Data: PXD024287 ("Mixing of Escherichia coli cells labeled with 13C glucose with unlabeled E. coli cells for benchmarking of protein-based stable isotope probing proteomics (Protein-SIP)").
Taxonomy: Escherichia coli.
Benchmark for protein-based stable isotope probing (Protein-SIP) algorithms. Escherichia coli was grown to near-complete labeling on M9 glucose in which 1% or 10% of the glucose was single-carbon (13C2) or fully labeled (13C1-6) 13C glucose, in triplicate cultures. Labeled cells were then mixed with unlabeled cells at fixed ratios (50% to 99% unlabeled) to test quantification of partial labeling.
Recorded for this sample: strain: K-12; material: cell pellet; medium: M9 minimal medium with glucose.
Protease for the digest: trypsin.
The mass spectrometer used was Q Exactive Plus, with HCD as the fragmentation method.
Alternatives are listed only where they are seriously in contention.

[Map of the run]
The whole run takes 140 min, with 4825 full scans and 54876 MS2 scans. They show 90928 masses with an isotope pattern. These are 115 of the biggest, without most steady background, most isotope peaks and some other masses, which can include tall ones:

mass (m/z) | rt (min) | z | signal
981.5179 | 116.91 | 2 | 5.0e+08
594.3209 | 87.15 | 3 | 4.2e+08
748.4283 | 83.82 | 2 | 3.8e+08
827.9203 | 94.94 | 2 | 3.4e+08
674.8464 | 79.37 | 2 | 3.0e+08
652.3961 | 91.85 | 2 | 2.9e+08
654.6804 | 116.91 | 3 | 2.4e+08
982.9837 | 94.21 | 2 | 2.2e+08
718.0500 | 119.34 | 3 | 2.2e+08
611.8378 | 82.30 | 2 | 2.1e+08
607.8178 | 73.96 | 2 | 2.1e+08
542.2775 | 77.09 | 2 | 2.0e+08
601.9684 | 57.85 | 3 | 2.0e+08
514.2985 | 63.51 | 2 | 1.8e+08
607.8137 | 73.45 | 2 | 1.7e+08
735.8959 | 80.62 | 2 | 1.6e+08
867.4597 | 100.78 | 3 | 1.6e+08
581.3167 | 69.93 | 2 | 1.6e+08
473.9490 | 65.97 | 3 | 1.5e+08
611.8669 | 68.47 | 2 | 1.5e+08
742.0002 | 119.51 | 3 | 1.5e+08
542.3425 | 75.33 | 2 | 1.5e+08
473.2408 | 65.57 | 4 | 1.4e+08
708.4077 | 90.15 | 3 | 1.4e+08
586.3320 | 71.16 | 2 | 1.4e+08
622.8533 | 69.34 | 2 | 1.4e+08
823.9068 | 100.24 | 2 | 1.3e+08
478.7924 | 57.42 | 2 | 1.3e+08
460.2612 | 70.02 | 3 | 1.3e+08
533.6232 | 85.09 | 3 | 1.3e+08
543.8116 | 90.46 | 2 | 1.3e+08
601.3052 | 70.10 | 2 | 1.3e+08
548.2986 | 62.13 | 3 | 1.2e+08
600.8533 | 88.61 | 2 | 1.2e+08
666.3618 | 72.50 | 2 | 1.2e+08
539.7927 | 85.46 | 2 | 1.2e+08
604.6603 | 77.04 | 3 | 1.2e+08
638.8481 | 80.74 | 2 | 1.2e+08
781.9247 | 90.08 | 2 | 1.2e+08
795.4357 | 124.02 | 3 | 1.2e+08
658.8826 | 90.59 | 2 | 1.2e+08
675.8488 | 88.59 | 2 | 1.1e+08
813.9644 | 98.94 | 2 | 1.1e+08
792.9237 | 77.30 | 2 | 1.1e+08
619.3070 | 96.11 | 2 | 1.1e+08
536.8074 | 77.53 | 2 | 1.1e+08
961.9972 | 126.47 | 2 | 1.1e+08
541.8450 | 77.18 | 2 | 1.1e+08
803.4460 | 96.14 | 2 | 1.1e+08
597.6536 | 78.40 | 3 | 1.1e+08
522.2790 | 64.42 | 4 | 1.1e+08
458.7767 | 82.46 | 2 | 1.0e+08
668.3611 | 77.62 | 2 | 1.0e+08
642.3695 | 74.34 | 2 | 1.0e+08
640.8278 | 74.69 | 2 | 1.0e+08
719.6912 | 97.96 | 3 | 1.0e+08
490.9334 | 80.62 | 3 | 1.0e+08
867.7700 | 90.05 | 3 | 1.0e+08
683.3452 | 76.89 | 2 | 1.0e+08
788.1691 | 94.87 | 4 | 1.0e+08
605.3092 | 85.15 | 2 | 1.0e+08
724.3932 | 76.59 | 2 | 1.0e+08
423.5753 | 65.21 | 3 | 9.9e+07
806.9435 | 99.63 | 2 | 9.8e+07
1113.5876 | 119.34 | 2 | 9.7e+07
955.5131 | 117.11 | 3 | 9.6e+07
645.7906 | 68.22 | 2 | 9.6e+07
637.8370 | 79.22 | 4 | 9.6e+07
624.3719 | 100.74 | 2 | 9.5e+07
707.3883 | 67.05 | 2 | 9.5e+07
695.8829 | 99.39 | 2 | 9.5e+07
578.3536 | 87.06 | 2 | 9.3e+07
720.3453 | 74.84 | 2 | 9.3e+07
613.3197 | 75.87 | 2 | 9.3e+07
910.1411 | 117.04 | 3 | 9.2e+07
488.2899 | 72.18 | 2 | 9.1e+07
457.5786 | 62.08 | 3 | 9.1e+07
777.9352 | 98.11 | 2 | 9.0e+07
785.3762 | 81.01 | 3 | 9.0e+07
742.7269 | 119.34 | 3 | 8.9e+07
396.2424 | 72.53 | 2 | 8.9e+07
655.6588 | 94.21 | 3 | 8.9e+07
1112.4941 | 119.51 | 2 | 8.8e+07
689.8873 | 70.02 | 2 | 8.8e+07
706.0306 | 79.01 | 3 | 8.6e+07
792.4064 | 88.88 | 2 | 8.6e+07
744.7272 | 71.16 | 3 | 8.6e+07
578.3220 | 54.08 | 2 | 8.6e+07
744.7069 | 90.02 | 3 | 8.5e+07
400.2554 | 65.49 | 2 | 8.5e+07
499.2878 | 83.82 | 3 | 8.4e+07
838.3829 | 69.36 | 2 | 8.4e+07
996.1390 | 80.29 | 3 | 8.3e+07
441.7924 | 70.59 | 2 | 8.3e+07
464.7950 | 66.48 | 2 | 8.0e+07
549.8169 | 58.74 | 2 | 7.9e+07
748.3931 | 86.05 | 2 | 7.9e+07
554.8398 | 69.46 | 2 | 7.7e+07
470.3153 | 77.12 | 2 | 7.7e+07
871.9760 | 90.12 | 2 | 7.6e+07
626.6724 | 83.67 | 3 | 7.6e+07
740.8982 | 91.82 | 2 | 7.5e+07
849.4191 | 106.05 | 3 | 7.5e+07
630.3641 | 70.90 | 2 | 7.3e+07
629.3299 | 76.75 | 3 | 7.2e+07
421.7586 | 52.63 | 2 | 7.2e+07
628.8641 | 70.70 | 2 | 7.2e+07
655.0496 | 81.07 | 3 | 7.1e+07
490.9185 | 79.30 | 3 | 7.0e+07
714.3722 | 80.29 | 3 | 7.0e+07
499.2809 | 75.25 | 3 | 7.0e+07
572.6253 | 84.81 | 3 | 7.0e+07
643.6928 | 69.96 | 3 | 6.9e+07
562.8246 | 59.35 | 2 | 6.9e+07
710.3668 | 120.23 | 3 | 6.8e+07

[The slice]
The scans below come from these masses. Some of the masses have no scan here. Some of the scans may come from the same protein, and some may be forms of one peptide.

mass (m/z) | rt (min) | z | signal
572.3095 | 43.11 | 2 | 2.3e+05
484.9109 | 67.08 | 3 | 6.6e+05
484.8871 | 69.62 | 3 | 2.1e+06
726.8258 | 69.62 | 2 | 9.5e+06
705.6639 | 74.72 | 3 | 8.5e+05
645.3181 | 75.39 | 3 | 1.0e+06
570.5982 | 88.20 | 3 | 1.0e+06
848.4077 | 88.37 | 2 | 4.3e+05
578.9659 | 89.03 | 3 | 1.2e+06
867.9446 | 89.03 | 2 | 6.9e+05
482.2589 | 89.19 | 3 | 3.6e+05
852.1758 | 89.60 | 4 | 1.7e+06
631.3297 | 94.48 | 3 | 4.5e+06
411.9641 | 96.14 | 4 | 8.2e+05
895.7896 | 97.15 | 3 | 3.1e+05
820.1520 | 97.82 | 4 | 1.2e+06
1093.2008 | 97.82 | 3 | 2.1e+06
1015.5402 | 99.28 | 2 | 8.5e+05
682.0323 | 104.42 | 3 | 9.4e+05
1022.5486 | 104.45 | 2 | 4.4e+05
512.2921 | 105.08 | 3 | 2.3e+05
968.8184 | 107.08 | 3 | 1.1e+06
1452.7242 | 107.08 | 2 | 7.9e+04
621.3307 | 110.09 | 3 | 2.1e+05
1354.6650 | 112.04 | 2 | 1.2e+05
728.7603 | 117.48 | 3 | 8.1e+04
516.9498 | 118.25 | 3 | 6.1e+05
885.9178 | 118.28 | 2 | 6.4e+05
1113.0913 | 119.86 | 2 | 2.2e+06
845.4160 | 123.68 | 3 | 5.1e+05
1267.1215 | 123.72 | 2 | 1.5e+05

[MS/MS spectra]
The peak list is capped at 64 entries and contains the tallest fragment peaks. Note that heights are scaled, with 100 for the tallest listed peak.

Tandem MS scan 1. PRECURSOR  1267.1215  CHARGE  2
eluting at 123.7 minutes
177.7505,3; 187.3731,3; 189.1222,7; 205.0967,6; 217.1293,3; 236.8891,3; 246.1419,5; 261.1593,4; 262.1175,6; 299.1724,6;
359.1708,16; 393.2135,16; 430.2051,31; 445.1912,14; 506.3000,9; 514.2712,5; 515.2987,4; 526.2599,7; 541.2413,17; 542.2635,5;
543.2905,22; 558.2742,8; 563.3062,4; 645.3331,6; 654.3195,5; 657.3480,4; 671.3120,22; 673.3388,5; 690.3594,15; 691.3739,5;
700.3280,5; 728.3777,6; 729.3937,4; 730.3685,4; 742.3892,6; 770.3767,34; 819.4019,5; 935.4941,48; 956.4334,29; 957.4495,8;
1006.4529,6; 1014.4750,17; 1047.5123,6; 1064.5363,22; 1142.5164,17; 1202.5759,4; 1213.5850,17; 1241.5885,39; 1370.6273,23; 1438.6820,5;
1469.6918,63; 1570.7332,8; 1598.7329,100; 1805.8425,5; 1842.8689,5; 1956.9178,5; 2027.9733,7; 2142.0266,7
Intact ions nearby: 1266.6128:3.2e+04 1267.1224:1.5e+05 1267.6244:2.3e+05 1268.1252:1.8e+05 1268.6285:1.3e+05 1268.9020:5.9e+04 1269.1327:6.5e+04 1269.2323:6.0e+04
Shortlist:
- DRGNVEVGEWVEVEPFNALFGGL (confidence 99%)
From: Molybdopterin molybdenumtransferase (moeA, P12281)
What each peak is:
1598.7329  b14+
1469.6918  b13+
935.4941  y9+
1241.5885  b11+
770.3767  b7+
430.2051  int PFNA
956.4334  b9+
1370.6273  b12+
543.2905  int PFNAL
671.3120  b6+
1064.5363  y10+
1142.5164  b10+
1014.4750  b18++
1213.5850  a11+
393.2135  y4+
359.1708  int PFN
690.3594  int PFNALF
506.3000  y5+
1570.7332  a14+
189.1222  y2+
2027.9733  b18+
1047.5123  y10-NH3+
205.0967  int FG
262.1175  int FN
299.1724  int NAL
542.2635  b5+
1956.9178  b17+
1842.8689  b16+
514.2712  a5+
246.1419  y3+
691.3739  y7+
261.1593  int LF

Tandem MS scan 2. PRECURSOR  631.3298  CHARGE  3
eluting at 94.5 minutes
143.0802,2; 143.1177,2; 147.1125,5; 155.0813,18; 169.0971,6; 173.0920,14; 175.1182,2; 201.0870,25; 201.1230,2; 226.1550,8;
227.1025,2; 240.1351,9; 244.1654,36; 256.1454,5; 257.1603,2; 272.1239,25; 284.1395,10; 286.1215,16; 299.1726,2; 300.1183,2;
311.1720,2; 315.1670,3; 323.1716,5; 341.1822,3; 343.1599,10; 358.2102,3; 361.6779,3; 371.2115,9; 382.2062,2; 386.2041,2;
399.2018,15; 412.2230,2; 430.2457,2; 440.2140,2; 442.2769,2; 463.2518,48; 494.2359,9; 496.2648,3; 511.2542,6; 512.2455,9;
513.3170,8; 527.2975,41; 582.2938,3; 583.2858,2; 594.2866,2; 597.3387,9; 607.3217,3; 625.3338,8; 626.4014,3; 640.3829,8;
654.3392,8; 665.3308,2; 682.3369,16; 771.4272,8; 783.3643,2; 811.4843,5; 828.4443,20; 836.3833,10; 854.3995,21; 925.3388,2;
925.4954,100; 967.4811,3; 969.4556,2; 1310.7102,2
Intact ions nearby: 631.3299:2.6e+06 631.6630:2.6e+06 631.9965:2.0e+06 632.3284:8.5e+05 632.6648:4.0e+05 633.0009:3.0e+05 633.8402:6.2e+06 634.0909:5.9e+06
Shortlist:
- AEAAPAATGGGIPGMLPWPK (confidence 99%)
From: Dihydrolipoyllysine-residue acetyltransferase component of pyruvate dehydrogenase complex (aceF, P06959)
What each peak is:
925.4954  y8+
463.2518  y8++
527.2975  y4+
244.1654  y2+
201.0870  b2+
272.1239  b3+
854.3995  b11+
828.4443  y7+
155.0813  int PG
286.1215  int PGM
682.3369  int PGMLPW
173.0920  a2+
284.1395  int PW
343.1599  b4+
836.3833  b11-H2O+
240.1351  int AAP
640.3829  y5+
226.1550  y2-H2O+
771.4272  y6+
169.0971  int AP
511.2542  b6+
256.1454  int PW-CO
147.1125  y1+
582.2938  b7+
341.1822  int PAAT
315.1670  a4+
967.4811  b12+
430.2457  y3+
440.2140  b5+
311.1720  int AAPA
665.3308  b8-H2O+
143.0802  int AA

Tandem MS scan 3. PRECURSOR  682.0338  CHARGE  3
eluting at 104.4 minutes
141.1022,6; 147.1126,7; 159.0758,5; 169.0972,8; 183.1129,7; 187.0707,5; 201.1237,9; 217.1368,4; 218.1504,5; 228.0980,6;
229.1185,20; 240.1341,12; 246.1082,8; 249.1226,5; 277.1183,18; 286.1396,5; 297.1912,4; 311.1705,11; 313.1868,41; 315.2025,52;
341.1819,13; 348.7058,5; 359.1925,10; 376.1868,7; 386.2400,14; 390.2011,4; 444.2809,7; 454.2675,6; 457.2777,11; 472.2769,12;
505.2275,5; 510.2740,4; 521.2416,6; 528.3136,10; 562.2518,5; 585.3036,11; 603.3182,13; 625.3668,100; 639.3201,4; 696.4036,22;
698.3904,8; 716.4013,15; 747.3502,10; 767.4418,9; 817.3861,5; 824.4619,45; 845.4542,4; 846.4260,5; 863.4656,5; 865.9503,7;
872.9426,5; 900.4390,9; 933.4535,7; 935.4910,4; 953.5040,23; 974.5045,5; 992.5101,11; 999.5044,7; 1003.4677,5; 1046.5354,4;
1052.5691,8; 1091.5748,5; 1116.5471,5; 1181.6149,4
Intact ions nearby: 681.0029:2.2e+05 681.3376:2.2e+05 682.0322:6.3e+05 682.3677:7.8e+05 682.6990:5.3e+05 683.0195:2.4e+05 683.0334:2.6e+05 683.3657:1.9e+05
Shortlist:
- TGSLIMIFEVEGAAPAAAPAK (confidence 99%)
From: Dihydrolipoyllysine-residue acetyltransferase component of pyruvate dehydrogenase complex (aceF, P06959)
What each peak is:
625.3668  y7+
315.2025  y3+
824.4619  y10+
313.1868  y7++
953.5040  y11+
696.4036  y8+
229.1185  int EV
277.1183  int FE
716.4013  b7+
386.2400  y4+
603.3182  b6+
341.1819  b4-H2O+
240.1341  int AAP
472.2769  b5+
992.5101  b9+
311.1705  int AAPA
457.2777  y5+
585.3036  b6-H2O+
528.3136  y6+
359.1925  b4+
767.4418  y9+
201.1237  y2-NH3+
169.0972  int AP
698.3904  b7-H2O+
246.1082  b3+
1052.5691  y12+
444.2809  a5+
376.1868  int FEV
147.1126  y1+
141.1022  int AP-CO
228.0980  b3-H2O+
521.2416  int MIFE
454.2675  b5-H2O+
159.0758  b2+
348.7058  y8++
974.5045  b9-H2O+
286.1396  int VEG
249.1226  int FE-CO
863.4656  b8+
1091.5748  b10+
505.2275  int FEVE
218.1504  y2+
187.0707  int EG
390.2011  int IFE
845.4542  b8-H2O+
1181.6149  y13+
297.1912  y3-H2O+
935.4910  y11-H2O+

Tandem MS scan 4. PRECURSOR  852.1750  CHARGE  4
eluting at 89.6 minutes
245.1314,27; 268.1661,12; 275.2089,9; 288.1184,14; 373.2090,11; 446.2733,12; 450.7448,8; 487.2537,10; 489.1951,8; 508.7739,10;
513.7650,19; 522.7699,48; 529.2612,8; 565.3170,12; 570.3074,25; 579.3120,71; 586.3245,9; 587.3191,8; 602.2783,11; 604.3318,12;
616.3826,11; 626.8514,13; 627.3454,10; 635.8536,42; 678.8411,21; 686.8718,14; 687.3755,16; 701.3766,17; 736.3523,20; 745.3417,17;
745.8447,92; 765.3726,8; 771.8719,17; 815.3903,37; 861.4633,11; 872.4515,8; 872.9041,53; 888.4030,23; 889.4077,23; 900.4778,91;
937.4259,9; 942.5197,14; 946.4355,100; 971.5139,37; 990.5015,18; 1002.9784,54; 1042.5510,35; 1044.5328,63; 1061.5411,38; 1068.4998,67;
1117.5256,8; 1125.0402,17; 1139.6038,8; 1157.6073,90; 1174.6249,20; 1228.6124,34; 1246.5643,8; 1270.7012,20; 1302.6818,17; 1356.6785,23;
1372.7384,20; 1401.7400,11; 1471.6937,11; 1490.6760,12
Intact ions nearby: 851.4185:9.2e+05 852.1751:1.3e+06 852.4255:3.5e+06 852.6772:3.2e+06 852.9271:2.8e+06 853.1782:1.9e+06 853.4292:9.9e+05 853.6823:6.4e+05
Shortlist:
- VSVGDKTQTGALIMIFDSADGAADAAPAQAEEKK (confidence 99%)
From: Dihydrolipoyllysine-residue acetyltransferase component of pyruvate dehydrogenase complex (aceF, P06959)
What each peak is:
946.4355  y19++
900.4778  y8+
1157.6073  b12+
579.3120  b12++
1068.4998  y21++
1044.5328  b11+
1002.9784  y20++
872.9041  y18++
522.7699  b11++
635.8536  b13++
815.3903  y17++
971.5139  y9+
1042.5510  y10+
1228.6124  y12+
245.1314  int IM
570.3074  b12-H2O++
1356.6785  y14+
678.8411  y14++
1270.7012  b13+
736.3523  y15++
513.7650  b11-H2O++
771.8719  y16++
701.3766  b14++
687.3755  b7+
626.8514  b13-H2O++
268.1661  b3-H2O+
604.3318  y5+
1471.6937  y15+
1401.7400  b14+
627.3454  b13-NH3++
487.2537  b10++
586.3245  b6+
275.2089  y2+
937.4259  y19-H2O++
1139.6038  b12-H2O+
450.7448  y8++
Apparently also in the isolation window: ATDIQLAENMGITGLR (2+), giving b3+ 288.1184, y4+ 446.2733, b5+ 529.2612, y6+ 616.3826, y8+ 861.4633, y9+ 990.5015, y10+ 1061.5411, y11+ 1174.6249, y12+ 1302.6818

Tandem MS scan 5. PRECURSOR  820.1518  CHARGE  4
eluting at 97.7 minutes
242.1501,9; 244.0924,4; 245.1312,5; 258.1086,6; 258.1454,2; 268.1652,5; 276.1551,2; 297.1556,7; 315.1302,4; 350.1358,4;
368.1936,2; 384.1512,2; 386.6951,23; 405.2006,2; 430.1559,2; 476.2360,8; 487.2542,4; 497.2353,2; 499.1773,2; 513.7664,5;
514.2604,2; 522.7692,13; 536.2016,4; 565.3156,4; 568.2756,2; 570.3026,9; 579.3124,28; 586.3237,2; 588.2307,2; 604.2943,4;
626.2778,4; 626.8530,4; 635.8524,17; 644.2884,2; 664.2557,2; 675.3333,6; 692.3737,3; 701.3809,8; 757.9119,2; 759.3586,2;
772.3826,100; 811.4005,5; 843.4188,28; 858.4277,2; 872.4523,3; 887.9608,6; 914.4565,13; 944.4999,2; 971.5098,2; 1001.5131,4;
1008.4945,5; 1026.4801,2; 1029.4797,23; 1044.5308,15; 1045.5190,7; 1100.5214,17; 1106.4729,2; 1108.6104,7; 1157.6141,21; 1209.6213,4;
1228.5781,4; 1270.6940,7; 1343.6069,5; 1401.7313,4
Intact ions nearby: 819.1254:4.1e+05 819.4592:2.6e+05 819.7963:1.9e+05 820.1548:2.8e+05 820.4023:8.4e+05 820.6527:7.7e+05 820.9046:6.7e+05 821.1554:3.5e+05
Against scan 4, the neutral mass is about 128.09 Da lighter. Recurring here: that scan's b11+, b11++, b12+, b12++, b13+, b13++, b14+ and b14++. Shifted by that mass, divided by the ion's charge: that scan's y5+ to 476.2360 (y4+ here), y8+ to 772.3826 (y7+ here), y8++ to 386.6951 (y7++ here), y9+ to 843.4188 (y8+ here), y10+ to 914.4565 (y9+ here).
Shortlist:
- VSVGDKTQTGALIMIFDSADGAADAAPAQAEEK (confidence 99%)
From: Dihydrolipoyllysine-residue acetyltransferase component of pyruvate dehydrogenase complex (aceF, P06959)
What each peak is:
772.3826  y7+
579.3124  b12++
843.4188  y8+
1029.4797  y10+
386.6951  y7++
1157.6141  b12+
1100.5214  y11+
635.8524  b13++
1044.5308  b11+
914.4565  y9+
522.7692  b11++
242.1501  int GAL
570.3026  b12-H2O++
476.2360  y4+
701.3809  b14++
1270.6940  b13+
297.1556  int PAQ
1045.5190  b21-NH3++
675.3333  y6+
258.1086  int AAD
245.1312  int IM
1343.6069  y14+
268.1652  b3-H2O+
513.7664  b11-H2O++
604.2943  y5+
1228.5781  y13+
626.8530  b13-H2O++
1401.7313  b14+
315.1302  int ADGA
487.2542  b10++
626.2778  int PAQAEE
350.1358  int FDS
244.0924  int ADG
692.3737  b14-H2O++
497.2353  int PAQAE
368.1936  int APAQ
586.3237  b6+
405.2006  y3+
757.9119  b15++
258.1454  y2-H2O+
514.2604  b11-NH3++
276.1551  y2+

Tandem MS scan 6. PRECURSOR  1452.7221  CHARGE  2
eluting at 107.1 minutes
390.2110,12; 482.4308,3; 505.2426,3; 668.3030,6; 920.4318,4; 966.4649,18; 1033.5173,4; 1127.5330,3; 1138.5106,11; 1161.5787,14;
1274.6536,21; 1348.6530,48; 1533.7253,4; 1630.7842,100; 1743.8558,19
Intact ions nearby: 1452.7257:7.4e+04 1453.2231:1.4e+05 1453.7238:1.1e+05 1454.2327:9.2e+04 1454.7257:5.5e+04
Shortlist:
- VALFSTGDELQLPGQPLGDGQIYDTNR (confidence 90%)
From: Molybdopterin molybdenumtransferase (moeA, P12281)
What each peak is:
1630.7842  y15+
1348.6530  y12+
1274.6536  b12+
1743.8558  y16+
966.4649  y8+
1161.5787  b11+
390.2110  y3+
1138.5106  y10+
668.3030  y5+
920.4318  b9+
1033.5173  b10+
1533.7253  y14+
505.2426  y4+

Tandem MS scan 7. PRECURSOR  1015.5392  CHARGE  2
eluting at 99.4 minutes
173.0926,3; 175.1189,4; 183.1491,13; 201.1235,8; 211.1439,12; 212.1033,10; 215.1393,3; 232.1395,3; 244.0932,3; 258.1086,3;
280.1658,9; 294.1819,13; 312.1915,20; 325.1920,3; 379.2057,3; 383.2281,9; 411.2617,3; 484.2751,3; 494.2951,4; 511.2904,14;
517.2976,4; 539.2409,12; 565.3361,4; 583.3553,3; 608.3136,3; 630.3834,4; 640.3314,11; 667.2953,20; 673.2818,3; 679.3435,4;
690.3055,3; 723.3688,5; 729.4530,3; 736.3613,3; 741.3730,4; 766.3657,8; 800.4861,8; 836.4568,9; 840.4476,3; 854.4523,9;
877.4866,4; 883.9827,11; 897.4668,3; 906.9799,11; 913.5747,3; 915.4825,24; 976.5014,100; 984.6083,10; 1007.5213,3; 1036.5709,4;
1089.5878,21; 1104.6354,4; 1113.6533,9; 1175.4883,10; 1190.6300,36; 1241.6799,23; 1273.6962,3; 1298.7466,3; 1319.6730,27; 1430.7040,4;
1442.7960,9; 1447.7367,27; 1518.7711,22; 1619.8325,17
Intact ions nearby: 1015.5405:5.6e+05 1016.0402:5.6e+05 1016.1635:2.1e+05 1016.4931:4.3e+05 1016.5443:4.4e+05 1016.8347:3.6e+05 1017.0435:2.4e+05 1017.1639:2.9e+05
Shortlist:
- VTPLTAQETLPLVQC[Carbamidomethyl]FGR (confidence 99%)
From: Molybdopterin molybdenumtransferase (moeA, P12281)
What each peak is:
976.5014  y8+
1190.6300  y10+
1319.6730  y11+
1447.7367  y12+
915.4825  y16++
1518.7711  y13+
1089.5878  y9+
667.2953  y5+
312.1915  int TPL
1619.8325  y14+
511.2904  int PLTAQ
294.1819  int TPL-H2O
183.1491  int PL-CO
211.1439  int PL
539.2409  y4+
640.3314  int PLTAQE
906.9799  y16-NH3++
280.1658  b3-H2O+
383.2281  int PLTA
766.3657  y6+
201.1235  b2+
565.3361  b6-H2O+
1036.5709  b10-H2O+
1430.7040  y12-NH3+
175.1189  y1+
494.2951  b5-H2O+
840.4476  b8+
411.2617  b4+
379.2057  y3+
258.1086  int QE
232.1395  y2+
173.0926  int TA
215.1393  int LT
Apparently also in the isolation window: DFNEALVHQVVVAYAAGAR (2+), giving y6+ 608.3136, b6+ 690.3055, y9+ 877.4866, y12+ 1241.6799

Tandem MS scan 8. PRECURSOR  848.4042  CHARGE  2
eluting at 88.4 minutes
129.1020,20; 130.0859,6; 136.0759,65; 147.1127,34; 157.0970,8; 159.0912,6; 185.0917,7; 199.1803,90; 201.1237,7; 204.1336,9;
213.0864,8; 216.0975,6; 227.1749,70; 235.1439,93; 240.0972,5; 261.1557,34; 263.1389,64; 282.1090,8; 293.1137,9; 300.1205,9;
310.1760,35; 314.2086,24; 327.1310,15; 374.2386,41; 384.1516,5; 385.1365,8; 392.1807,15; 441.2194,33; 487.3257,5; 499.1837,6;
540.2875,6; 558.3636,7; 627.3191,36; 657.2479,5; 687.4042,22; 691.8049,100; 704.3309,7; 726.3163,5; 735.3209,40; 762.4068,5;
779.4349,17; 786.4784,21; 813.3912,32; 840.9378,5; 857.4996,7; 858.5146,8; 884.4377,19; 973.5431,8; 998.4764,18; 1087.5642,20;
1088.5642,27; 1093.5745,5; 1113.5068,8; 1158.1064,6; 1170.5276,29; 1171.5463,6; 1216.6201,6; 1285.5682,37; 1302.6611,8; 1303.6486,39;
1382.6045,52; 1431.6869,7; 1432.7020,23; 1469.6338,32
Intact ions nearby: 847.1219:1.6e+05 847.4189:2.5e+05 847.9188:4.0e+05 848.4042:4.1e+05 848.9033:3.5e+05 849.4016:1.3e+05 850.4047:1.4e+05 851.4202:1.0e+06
Shortlist:
- LLSPDGDNAWSVMYK (confidence 99%)
From: Uncharacterized protein YejG (yejG, P0AD21)
What each peak is:
691.8049  y12++
199.1803  a2+
227.1749  b2+
136.0759  Y immonium
1382.6045  y12+
735.3209  y13++
1285.5682  y11+
627.3191  y5+
310.1760  y2+
147.1127  y1+
441.2194  y3+
1469.6338  y13+
813.3912  y6+
1170.5276  y10+
314.2086  b3+
129.1020  y1-H2O+
884.4377  y7+
998.4764  y8+
300.1205  int SPD
385.1365  int PDGD
282.1090  int SPD-H2O
157.0970  int SP-CO
1113.5068  y9+
213.0864  int PD
201.1237  int LS
185.0917  int SP
159.0912  W immonium
540.2875  y4+
130.0859  y1-NH3+
726.3163  y13-H2O++
Apparently also in the isolation window: VYESQDDAVEAILGGK (2+), giving y2+ 204.1336, y3+ 261.1557, b2+ 263.1389, y4+ 374.2386, b3+ 392.1807, y5+ 487.3257, y6+ 558.3636, y7+ 687.4042, y11+ 1087.5642, y13+ 1302.6611, y14+ 1431.6869

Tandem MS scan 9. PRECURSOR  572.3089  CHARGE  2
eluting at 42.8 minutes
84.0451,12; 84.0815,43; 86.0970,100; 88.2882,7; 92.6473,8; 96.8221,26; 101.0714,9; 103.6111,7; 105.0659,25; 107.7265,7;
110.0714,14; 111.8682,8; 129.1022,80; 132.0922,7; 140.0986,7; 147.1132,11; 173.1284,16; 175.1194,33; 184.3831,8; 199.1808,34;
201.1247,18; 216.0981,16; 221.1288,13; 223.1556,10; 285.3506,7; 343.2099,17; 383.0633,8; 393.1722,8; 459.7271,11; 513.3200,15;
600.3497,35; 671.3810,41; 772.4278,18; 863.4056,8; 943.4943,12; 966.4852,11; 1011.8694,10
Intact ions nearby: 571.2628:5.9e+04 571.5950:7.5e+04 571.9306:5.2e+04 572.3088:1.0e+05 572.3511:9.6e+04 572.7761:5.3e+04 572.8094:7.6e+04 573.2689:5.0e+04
Shortlist:
- LSGNTASGLPAR (confidence 99%)
From: Molybdopterin molybdenumtransferase (moeA, P12281)
What each peak is:
86.0970  L/I immonium
671.3810  y7+
600.3497  y6+
175.1194  y1+
201.1247  b2+
772.4278  y8+
343.2099  y3+
216.0981  int NT
173.1284  a2+
513.3200  y5+
943.4943  y10+

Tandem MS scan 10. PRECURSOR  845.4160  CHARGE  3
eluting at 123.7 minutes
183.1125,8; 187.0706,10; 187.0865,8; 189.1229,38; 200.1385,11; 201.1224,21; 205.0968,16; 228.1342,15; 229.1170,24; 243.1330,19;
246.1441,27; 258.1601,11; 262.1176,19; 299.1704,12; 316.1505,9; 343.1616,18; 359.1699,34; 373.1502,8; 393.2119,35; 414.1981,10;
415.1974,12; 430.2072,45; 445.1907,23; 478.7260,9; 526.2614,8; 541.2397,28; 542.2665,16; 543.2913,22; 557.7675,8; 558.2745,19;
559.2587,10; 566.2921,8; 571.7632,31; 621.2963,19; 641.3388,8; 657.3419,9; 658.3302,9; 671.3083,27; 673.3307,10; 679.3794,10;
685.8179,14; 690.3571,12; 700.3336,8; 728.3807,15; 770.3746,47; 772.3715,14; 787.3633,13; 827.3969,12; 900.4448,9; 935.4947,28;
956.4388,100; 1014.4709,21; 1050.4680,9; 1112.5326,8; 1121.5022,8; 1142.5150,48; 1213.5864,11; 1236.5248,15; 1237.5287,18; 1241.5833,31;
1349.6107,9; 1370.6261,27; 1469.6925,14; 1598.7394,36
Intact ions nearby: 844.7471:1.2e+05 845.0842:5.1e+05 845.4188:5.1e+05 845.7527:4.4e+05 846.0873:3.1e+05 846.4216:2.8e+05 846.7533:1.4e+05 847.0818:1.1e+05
Shortlist:
- DRGNVEVGEWVEVEPFNALFGGL at M+1 (confidence 99%)
From: Molybdopterin molybdenumtransferase (moeA, P12281)
What each peak is:
956.4388  b9+
1142.5150  b10+
770.3746  b7+
430.2072  int PFNA
189.1229  y2+
1598.7394  b14+
393.2119  y4+
359.1699  int PFN
571.7632  b10++
1241.5833  b11+
935.4947  y9+
246.1441  y3+
1370.6261  b12+
671.3083  b6+
229.1170  int VE
543.2913  int PFNAL
201.1224  int VE-CO
1014.4709  b18++
262.1176  int FN
621.2963  b11++
343.1616  int NVE
205.0968  int FG
542.2665  b5+
228.1342  y3-H2O+
1469.6925  b13+
685.8179  b12++
415.1974  int EWV
690.3571  int PFNALF
299.1704  int NAL
827.3969  b8+
1213.5864  a11+
414.1981  b8++
187.0706  int GE
478.7260  b9++
373.1502  int GEW

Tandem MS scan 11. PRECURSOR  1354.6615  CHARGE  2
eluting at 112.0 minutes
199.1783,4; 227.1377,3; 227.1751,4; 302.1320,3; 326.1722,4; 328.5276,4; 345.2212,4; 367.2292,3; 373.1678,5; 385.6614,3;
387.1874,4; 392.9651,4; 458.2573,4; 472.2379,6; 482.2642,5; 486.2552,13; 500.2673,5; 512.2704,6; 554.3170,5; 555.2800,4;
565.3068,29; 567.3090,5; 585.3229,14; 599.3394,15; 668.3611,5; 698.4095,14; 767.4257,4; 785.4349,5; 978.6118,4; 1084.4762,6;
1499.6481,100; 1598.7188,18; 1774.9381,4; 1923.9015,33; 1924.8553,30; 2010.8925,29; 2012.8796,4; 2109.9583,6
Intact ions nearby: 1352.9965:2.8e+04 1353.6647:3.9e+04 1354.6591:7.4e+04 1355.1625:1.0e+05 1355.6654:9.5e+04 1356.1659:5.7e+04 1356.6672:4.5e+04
Shortlist:
- ILASDVVSPLDVPGFDNSAMDGYAVR (confidence 90%)
From: Molybdopterin molybdenumtransferase (moeA, P12281)
What each peak is:
1499.6481  y14+
1923.9015  y18+
565.3068  y5+
2010.8925  y19+
1598.7188  y15+
599.3394  b6+
698.4095  b7+
2109.9583  y20+
500.2673  b5+
482.2642  b5-H2O+
373.1678  int ASDV
785.4349  b8+
199.1783  a2+
345.2212  y3+
767.4257  b8-H2O+
387.1874  int LASD
227.1751  b2+
302.1320  int SDV
367.2292  b4-H2O+

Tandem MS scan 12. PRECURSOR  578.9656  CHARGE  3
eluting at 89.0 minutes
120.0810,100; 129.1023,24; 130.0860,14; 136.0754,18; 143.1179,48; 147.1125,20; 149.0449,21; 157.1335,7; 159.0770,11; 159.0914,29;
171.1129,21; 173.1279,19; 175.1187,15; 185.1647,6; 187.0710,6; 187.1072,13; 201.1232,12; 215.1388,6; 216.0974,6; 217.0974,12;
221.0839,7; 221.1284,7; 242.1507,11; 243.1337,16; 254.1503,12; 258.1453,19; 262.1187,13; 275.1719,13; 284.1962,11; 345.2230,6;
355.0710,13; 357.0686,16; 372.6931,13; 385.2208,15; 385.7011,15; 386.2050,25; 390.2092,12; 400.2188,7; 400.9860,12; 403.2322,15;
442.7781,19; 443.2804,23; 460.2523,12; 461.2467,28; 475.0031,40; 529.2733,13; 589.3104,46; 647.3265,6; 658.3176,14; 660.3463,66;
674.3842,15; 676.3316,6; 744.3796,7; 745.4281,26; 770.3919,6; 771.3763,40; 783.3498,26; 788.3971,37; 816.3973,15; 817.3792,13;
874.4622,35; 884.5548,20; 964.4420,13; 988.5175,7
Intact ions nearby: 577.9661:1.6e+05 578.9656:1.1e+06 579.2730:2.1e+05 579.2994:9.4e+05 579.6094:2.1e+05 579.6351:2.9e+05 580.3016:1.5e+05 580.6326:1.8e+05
Shortlist:
- FNTALEASLQAWQQK (confidence 99%)
From: Protein TrbI (trbI, P18006)
What each peak is:
120.0810  F immonium
660.3463  y5+
589.3104  y4+
771.3763  y6-NH3+
788.3971  y6+
159.0914  W immonium
386.2050  y3-NH3+
129.1023  y1-H2O+
147.1125  y1+
258.1453  y2-NH3+
173.1279  int SL-CO
243.1337  int LE
403.2322  y3+
816.3973  b8-H2O+
385.2208  y3-H2O+
130.0860  y1-NH3+
658.3176  b6-H2O+
275.1719  y2+
529.2733  b5-H2O+
817.3792  b8-NH3+
262.1187  b2+
201.1232  int SL
242.1507  int LQ
159.0770  int AS
988.5175  y8+
400.2188  int NTAL
216.0974  int NT
215.1388  int LE-CO
676.3316  b6+
Apparently also in the isolation window: GLIEATLDAVR (2+), giving b2+ 171.1129, y1+ 175.1187, b3+ 284.1962, y3+ 345.2230, y4+ 460.2523, y6+ 674.3842, y8+ 874.4622

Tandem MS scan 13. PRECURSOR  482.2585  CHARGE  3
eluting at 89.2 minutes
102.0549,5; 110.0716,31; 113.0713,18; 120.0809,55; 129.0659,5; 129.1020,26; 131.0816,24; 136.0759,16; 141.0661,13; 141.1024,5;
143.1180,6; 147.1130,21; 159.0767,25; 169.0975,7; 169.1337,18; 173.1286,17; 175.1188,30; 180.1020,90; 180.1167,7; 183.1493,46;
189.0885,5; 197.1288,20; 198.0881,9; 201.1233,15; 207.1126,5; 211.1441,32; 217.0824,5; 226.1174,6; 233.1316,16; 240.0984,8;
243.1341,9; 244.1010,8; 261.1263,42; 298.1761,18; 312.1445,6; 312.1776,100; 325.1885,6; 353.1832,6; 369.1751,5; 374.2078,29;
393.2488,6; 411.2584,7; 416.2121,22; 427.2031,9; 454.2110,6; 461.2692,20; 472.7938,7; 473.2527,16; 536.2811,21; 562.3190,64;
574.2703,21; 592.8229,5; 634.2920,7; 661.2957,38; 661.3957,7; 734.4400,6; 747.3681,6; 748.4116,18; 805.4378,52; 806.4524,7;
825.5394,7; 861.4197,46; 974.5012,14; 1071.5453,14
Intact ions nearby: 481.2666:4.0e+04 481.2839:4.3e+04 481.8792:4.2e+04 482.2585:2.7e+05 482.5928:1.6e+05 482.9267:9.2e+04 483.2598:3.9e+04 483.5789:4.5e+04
Shortlist:
- LM[Oxidation]LPISLSFDHR (confidence 99%)
From: Dihydrolipoyllysine-residue acetyltransferase component of pyruvate dehydrogenase complex (aceF, P06959)
What each peak is:
312.1776  y2+
120.0809  F immonium
861.4197  y7+
261.1263  b2+
661.2957  y5+
110.0716  H immonium
175.1188  y1+
374.2078  b3+
574.2703  y4+
536.2811  y9++
197.1288  b2-CH4SO+
298.1761  int PIS
233.1316  a2+
1071.5453  y9+
974.5012  y8+
427.2031  y3+
411.2584  int LPIS
592.8229  y10++

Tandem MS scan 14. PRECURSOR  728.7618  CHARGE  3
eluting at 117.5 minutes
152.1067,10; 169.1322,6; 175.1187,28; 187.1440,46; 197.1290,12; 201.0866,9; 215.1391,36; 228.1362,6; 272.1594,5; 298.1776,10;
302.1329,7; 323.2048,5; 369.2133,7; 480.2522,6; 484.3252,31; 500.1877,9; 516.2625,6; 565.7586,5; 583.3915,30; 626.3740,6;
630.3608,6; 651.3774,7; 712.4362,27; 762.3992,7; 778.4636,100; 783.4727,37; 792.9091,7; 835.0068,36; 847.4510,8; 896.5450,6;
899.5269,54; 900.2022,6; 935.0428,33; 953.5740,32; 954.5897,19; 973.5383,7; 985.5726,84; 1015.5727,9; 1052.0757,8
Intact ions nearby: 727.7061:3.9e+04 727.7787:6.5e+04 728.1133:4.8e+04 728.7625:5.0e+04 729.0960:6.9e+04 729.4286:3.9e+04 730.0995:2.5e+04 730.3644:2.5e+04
Shortlist: not identified

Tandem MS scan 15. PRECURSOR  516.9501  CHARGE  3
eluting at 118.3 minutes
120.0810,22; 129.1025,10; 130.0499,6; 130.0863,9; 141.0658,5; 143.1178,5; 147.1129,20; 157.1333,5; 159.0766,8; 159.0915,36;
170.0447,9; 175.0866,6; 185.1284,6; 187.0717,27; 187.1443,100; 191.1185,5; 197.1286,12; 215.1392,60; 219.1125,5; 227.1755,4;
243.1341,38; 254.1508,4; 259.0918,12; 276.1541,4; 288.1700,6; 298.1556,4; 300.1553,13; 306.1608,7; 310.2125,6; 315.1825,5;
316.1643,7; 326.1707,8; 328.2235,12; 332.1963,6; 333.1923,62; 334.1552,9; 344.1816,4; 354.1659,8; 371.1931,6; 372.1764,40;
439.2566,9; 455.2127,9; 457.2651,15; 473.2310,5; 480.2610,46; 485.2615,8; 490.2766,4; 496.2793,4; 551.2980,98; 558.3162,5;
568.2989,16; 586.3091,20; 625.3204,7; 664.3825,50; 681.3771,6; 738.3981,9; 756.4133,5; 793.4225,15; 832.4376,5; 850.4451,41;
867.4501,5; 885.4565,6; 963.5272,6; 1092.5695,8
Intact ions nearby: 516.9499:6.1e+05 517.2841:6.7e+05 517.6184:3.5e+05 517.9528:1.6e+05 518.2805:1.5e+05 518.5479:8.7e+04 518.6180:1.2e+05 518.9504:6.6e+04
Shortlist:
- TILEELGEIAFWK (confidence 99%)
From: Molybdopterin molybdenumtransferase (moeA, P12281)
What each peak is:
187.1443  a2+
551.2980  y4+
333.1923  y2+
215.1392  b2+
664.3825  y5+
480.2610  y3+
850.4451  y7+
372.1764  int LEE
243.1341  int LE
159.0915  W immonium
187.0717  int GE
120.0810  F immonium
586.3091  b5+
147.1129  y1+
568.2989  b5-H2O+
793.4225  y6+
457.2651  b4+
300.1553  int ELG
259.0918  int EE
197.1286  b2-H2O+
328.2235  b3+
129.1025  y1-H2O+
130.0863  y1-NH3+
334.1552  int FW
439.2566  b4-H2O+
738.3981  b7-H2O+
159.0766  int GE-CO
1092.5695  y9+
485.2615  int ILEE
354.1659  int LEE-H2O
316.1643  y2-NH3+
306.1608  int FW-CO
332.1963  int IAF
963.5272  y8+
681.3771  b6-H2O+
371.1931  int GEIA
885.4565  b8+
310.2125  b3-H2O+
185.1284  int IA
219.1125  int AF
867.4501  b8-H2O+
558.3162  a5+
832.4376  y7-H2O+
191.1185  int AF-CO
315.1825  y2-H2O+
157.1333  int IA-CO
756.4133  b7+
227.1755  int IL
276.1541  y4++

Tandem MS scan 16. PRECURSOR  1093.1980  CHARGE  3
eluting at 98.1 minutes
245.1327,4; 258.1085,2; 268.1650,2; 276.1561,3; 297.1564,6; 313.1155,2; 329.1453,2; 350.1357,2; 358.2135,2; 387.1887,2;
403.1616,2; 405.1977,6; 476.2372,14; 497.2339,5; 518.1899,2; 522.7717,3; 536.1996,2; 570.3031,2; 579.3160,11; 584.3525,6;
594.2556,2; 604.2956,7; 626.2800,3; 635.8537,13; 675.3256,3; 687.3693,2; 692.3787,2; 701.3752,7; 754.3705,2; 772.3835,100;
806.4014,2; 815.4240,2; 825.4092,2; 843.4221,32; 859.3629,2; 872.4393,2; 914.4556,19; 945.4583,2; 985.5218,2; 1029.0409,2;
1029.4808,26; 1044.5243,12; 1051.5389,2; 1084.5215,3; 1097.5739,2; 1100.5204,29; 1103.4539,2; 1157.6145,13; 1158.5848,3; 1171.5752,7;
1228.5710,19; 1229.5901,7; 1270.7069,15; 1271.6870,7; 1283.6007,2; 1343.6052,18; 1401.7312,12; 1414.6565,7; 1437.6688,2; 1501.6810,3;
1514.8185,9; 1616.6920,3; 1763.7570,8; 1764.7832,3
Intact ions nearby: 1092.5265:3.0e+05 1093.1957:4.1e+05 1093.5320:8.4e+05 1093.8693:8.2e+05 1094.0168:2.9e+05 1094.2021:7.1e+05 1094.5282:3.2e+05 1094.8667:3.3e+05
The same neutral mass as scan 5, in a different charge state and at about the same time. Shared peaks include scan 5's y6+, y7+, y8+, y9+, y10+, y11+, y13+ and y14+.
Shortlist:
- VSVGDKTQTGALIMIFDSADGAADAAPAQAEEK (confidence 99%)
From: Dihydrolipoyllysine-residue acetyltransferase component of pyruvate dehydrogenase complex (aceF, P06959)
What each peak is:
772.3835  y7+
843.4221  y8+
1100.5204  y11+
1029.4808  y10+
914.4556  y9+
1228.5710  y13+
1343.6052  y14+
1270.7069  b13+
476.2372  y4+
1157.6145  b12+
635.8537  b13++
1401.7312  b14+
1044.5243  b11+
579.3160  b12++
1514.8185  b15+
1763.7570  y18+
1171.5752  y12+
701.3752  b14++
1414.6565  y15+
604.2956  y5+
405.1977  y3+
297.1564  int PAQ
497.2339  int PAQAE
245.1327  int IM
276.1561  y2+
1616.6920  y17+
626.2800  int PAQAEE
522.7717  b11++
1501.6810  y16+
675.3256  y6+
815.4240  b8+
387.1887  y3-H2O+
825.4092  y8-H2O+
692.3787  b14-H2O++
570.3031  b12-H2O++
258.1085  int AAD
754.3705  y7-H2O+
329.1453  int QAE
350.1357  int FDS
268.1650  b3-H2O+
687.3693  b7+
358.2135  int LIM

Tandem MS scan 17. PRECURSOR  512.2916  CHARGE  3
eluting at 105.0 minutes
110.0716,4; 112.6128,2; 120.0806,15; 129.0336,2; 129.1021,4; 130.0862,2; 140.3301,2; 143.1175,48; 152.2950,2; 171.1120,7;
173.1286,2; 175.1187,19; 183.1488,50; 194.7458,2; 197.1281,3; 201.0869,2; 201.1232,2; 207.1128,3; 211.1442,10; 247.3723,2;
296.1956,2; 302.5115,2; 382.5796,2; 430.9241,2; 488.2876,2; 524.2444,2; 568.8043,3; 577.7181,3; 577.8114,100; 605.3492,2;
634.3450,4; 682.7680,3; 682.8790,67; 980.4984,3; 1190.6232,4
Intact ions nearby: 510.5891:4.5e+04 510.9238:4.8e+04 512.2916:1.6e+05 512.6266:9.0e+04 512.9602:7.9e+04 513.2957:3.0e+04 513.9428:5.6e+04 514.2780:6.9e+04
Shortlist:
- GLPIPVVITVYADR + a sodium ion in place of a proton (+21.982 Da) (site open) (confidence 25%)
From: Large ribosomal subunit protein uL11 (rplK, P0A7J9), if the peptide is right
What each peak is:
577.8114  y10++
682.8790  y12++
183.1488  int LP-CO
143.1175  a2+
175.1187  y1+
211.1442  int LP
171.1120  b2+
568.8043  y10-H2O++
197.1281  int PV
296.1956  int PVV
173.1286  int TV-CO
201.1232  int TV

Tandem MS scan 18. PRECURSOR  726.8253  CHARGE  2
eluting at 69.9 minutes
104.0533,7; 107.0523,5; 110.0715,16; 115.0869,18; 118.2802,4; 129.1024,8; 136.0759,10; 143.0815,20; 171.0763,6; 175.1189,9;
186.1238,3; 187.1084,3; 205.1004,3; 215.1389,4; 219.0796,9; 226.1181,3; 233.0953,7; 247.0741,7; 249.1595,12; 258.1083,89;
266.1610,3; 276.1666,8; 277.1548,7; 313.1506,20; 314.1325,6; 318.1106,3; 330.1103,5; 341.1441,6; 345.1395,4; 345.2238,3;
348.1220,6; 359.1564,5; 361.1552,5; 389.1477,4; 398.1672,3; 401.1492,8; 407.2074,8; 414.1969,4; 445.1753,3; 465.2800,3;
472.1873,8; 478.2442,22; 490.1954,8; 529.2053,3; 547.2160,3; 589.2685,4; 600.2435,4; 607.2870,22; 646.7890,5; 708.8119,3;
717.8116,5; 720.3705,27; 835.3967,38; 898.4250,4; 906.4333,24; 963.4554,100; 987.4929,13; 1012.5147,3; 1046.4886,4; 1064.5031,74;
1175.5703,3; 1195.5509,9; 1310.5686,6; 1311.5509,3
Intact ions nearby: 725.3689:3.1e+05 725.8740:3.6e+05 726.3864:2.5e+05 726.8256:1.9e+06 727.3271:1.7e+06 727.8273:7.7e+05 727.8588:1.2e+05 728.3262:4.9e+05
Shortlist:
- AADMTGADIEAMTR (confidence 99%)
From: Large ribosomal subunit protein uL11 (rplK, P0A7J9)
What each peak is:
963.4554  y9+
258.1083  b3+
1064.5031  y10+
835.3967  y7+
720.3705  y6+
906.4333  y8+
478.2442  y4+
607.2870  y5+
143.0815  b2+
115.0869  a2+
1195.5509  y11+
219.0796  int DM-CO
175.1189  y1+
407.2074  y3+
276.1666  y2+
472.1873  b5-H2O+
490.1954  b5+
104.0533  M immonium
247.0741  int DM
233.0953  int MT
1310.5686  y12+
348.1220  int DMT
330.1103  int DMT-H2O
646.7890  y12-H2O++
361.1552  a4+
389.1477  b4+
1046.4886  y10-H2O+
600.2435  b7-H2O+
345.1395  int TGAD
529.2053  b6-H2O+
547.2160  b6+
318.1106  int ADM
205.1004  int MT-CO

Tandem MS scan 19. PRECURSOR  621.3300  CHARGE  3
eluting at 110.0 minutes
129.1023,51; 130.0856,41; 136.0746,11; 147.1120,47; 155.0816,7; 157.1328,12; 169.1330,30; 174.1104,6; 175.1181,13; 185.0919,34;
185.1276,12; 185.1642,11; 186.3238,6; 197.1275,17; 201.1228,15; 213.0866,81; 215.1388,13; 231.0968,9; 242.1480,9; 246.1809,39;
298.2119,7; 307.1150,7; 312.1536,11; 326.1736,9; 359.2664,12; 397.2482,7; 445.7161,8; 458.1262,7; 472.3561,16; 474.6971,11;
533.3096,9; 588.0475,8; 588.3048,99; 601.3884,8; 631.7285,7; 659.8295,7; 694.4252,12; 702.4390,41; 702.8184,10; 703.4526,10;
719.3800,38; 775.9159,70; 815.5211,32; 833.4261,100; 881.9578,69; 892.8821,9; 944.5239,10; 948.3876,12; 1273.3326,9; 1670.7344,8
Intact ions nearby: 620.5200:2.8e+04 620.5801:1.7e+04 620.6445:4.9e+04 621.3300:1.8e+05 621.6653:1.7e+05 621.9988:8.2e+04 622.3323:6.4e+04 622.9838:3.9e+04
Shortlist:
- VPDIGADEVEITEILVK + a sodium ion in place of a proton (+21.982 Da) (site open) (confidence 90%)
From: Dihydrolipoyllysine-residue acetyltransferase component of pyruvate dehydrogenase complex (aceF, P06959)
What each peak is:
833.4261  y15++
588.3048  y16+++
213.0866  int PD
775.9159  y14++
881.9578  y16++
129.1023  y1-H2O+
147.1120  y1+
130.0856  y1-NH3+
702.4390  y6+
246.1809  y2+
719.3800  y13++
185.0919  int PD-CO
815.5211  y7+
169.1330  a2+
197.1275  b2+
472.3561  y4+
215.1388  int IT
359.2664  y3+
312.1536  b3+
242.1480  int IGA
231.0968  int TE
533.3096  y9++
601.3884  y5+

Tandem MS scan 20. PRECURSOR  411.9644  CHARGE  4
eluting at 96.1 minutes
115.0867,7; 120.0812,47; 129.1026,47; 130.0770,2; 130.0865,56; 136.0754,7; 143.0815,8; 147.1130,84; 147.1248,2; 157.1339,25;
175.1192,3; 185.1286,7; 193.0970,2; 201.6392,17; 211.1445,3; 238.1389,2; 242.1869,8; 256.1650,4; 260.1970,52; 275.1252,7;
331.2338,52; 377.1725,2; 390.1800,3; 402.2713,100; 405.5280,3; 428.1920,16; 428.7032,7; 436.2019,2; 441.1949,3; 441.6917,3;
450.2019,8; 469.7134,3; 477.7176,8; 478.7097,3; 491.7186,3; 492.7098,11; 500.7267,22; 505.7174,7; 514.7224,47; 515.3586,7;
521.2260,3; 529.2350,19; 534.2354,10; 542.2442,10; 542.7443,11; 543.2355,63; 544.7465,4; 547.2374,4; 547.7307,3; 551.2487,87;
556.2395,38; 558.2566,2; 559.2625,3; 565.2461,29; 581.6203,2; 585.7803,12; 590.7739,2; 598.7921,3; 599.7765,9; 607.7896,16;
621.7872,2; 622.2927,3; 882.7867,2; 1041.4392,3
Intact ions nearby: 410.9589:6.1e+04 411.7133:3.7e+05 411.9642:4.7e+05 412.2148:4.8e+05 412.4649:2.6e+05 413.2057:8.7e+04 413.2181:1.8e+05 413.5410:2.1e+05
Shortlist: no confident match

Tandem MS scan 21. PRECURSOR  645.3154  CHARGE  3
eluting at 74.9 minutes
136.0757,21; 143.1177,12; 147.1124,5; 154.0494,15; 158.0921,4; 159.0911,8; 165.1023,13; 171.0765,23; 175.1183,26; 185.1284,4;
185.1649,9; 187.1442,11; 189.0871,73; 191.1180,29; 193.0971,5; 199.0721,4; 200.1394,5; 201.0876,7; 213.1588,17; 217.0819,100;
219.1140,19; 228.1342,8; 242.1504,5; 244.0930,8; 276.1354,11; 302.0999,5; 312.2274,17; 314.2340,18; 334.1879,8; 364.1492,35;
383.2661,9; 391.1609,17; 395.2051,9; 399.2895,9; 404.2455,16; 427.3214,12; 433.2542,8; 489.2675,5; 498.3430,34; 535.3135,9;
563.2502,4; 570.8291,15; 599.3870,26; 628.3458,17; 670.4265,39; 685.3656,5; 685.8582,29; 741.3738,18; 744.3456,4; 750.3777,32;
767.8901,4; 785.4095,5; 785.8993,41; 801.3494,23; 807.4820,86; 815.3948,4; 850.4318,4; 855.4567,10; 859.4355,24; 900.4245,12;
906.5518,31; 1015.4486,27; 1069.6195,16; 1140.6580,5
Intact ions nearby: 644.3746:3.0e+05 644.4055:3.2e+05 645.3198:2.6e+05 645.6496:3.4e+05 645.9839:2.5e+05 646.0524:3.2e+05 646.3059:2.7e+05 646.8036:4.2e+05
Shortlist:
- SEFAEN[Deamidated]DAYVHATPLIR (confidence 98%)
From: Dihydrolipoyllysine-residue acetyltransferase component of pyruvate dehydrogenase complex (aceF, P06959)
What each peak is:
217.0819  b2+
807.4820  y7+
189.0871  a2+
785.8993  y14++
670.4265  y6+
364.1492  b3+
498.3430  y4+
750.3777  y13++
906.5518  y8+
191.1180  int FA-CO
685.8582  y12++
599.3870  y5+
175.1183  y1+
859.4355  y15++
136.0757  Y immonium
219.1140  int FA
741.3738  y13-H2O++
628.3458  y11++
1069.6195  y9+
404.2455  y7++
570.8291  y10++
535.3135  y9++
201.0876  int AE
1140.6580  y10+
302.0999  int N[Deamidated]DA
850.4318  y15-H2O++
158.0921  y1-NH3+
199.0721  b2-H2O+

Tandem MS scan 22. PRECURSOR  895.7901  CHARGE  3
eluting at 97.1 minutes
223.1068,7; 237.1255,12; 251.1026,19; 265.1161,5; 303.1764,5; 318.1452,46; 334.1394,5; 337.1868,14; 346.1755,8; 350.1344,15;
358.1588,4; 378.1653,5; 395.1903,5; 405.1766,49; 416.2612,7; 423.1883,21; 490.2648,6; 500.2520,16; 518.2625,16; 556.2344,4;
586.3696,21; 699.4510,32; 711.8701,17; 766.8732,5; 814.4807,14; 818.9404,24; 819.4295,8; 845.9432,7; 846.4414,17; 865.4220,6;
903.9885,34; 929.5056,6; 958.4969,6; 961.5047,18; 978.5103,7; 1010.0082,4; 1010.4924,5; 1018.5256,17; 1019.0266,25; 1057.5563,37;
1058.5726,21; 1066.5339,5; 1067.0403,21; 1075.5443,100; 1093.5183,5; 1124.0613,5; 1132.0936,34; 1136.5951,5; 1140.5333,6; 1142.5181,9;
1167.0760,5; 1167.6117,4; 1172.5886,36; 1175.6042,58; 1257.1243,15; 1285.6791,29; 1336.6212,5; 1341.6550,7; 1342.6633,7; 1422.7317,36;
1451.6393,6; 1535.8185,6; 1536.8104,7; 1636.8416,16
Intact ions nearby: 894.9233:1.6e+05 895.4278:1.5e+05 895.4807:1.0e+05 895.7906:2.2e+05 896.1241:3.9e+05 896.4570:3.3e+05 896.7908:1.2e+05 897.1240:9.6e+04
Shortlist: no peptide assigned

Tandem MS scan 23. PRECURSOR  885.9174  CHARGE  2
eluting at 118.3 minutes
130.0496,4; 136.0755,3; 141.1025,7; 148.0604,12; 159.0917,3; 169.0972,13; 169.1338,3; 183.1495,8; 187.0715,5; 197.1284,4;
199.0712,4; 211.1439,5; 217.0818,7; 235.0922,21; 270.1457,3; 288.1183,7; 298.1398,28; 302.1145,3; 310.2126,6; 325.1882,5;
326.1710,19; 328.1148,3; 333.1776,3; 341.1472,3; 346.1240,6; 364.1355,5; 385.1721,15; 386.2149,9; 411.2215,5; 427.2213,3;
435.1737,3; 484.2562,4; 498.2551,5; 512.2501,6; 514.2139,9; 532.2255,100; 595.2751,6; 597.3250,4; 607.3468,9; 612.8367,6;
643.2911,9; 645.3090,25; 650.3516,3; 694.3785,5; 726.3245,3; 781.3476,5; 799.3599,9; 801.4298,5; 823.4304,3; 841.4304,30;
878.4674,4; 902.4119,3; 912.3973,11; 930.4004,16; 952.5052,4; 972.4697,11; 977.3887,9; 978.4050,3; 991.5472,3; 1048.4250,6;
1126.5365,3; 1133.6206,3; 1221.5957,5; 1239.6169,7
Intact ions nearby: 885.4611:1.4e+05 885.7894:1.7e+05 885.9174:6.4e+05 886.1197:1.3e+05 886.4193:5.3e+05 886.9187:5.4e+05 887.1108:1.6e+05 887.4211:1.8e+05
Shortlist:
- GETPIDWMPVLPAESE (confidence 99%)
From: Uracil-DNA glycosylase (ung, Q8X444)
What each peak is:
532.2255  y5+
841.4304  y8+
298.1398  int PAE
645.3090  y6+
235.0922  y2+
326.1710  int PID
930.4004  b8+
385.1721  b4+
169.0972  int PA
148.0604  y1+
912.3973  b8-H2O+
972.4697  y9+
514.2139  y5-H2O+
643.2911  int PIDWM
799.3599  b7+
607.3468  int PVLPAE
183.1495  int PI-CO
217.0818  y2-H2O+
288.1183  b3+
141.1025  int PA-CO
1239.6169  b11+
512.2501  int PIDW
595.2751  b6-H2O+
310.2126  int PVL
346.1240  y3-H2O+
411.2215  int LPAE
1221.5957  b11-H2O+
364.1355  y3+
211.1439  int PI
781.3476  b7-H2O+
187.0715  b2+
498.2551  b5+
197.1284  int PV
130.0496  y1-H2O+
427.2213  int TPID
302.1145  int DW
169.1338  int PV-CO
159.0917  W immonium
435.1737  y4+
902.4119  a8+

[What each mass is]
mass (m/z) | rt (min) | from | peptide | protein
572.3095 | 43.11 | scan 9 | LSGNTASGLPAR | moeA
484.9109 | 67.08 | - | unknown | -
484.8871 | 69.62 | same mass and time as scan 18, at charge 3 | AADMTGADIEAMTR | rplK
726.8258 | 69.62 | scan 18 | AADMTGADIEAMTR | rplK
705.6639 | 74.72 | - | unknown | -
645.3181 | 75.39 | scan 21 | SEFAEN[Deamidated]DAYVHATPLIR | aceF
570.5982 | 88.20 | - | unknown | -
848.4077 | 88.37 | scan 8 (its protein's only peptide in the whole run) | LLSPDGDNAWSVMYK | yejG (rests on one peptide)
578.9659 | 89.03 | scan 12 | FNTALEASLQAWQQK | trbI
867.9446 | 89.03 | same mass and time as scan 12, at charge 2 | FNTALEASLQAWQQK | trbI
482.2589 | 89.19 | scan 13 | LM[Oxidation]LPISLSFDHR | aceF
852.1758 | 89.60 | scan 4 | VSVGDKTQTGALIMIFDSADGAADAAPAQAEEKK | aceF
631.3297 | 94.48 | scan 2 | AEAAPAATGGGIPGMLPWPK | aceF
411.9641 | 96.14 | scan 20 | unknown | -
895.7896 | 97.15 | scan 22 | unknown | -
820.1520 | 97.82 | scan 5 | VSVGDKTQTGALIMIFDSADGAADAAPAQAEEK | aceF
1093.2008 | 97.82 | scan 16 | VSVGDKTQTGALIMIFDSADGAADAAPAQAEEK | aceF
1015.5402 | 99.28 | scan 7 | VTPLTAQETLPLVQC[Carbamidomethyl]FGR | moeA
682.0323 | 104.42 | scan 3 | TGSLIMIFEVEGAAPAAAPAK | aceF
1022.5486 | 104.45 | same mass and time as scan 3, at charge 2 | TGSLIMIFEVEGAAPAAAPAK | aceF
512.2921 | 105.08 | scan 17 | GLPIPVVITVYADR with a sodium ion in place of a proton (+21.982 Da) (unlocalised) (only a guess) | rplK, if the peptide is right
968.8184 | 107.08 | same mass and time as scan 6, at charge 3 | VALFSTGDELQLPGQPLGDGQIYDTNR | moeA
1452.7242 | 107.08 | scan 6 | VALFSTGDELQLPGQPLGDGQIYDTNR | moeA
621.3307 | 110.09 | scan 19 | VPDIGADEVEITEILVK plus a sodium ion in place of a proton (+21.982 Da), site not determined | aceF
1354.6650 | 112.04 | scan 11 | ILASDVVSPLDVPGFDNSAMDGYAVR | moeA
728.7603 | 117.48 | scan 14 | unknown | -
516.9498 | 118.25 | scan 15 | TILEELGEIAFWK | moeA
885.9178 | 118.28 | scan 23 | GETPIDWMPVLPAESE | ung
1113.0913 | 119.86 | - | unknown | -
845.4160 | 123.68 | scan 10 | DRGNVEVGEWVEVEPFNALFGGL at M+1 | moeA
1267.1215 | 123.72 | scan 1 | DRGNVEVGEWVEVEPFNALFGGL | moeA

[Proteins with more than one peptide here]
- Scans 1, 6, 7, 9, 10, 11 and 15: 6 peptides of Molybdopterin molybdenumtransferase (moeA, P12281). These scans cover residues 21-64, 180-206, 263-275, 319-330 and 389-411 of its 411 residues.
- Scans 2, 3, 4, 5, 13, 16, 19 and 21: 7 peptides of Dihydrolipoyllysine-residue acetyltransferase component of pyruvate dehydrogenase complex (aceF, P06959). These scans cover residues 7-23, 59-92, 271-291, 318-334, 372-391 and 593-604 of its 630 residues.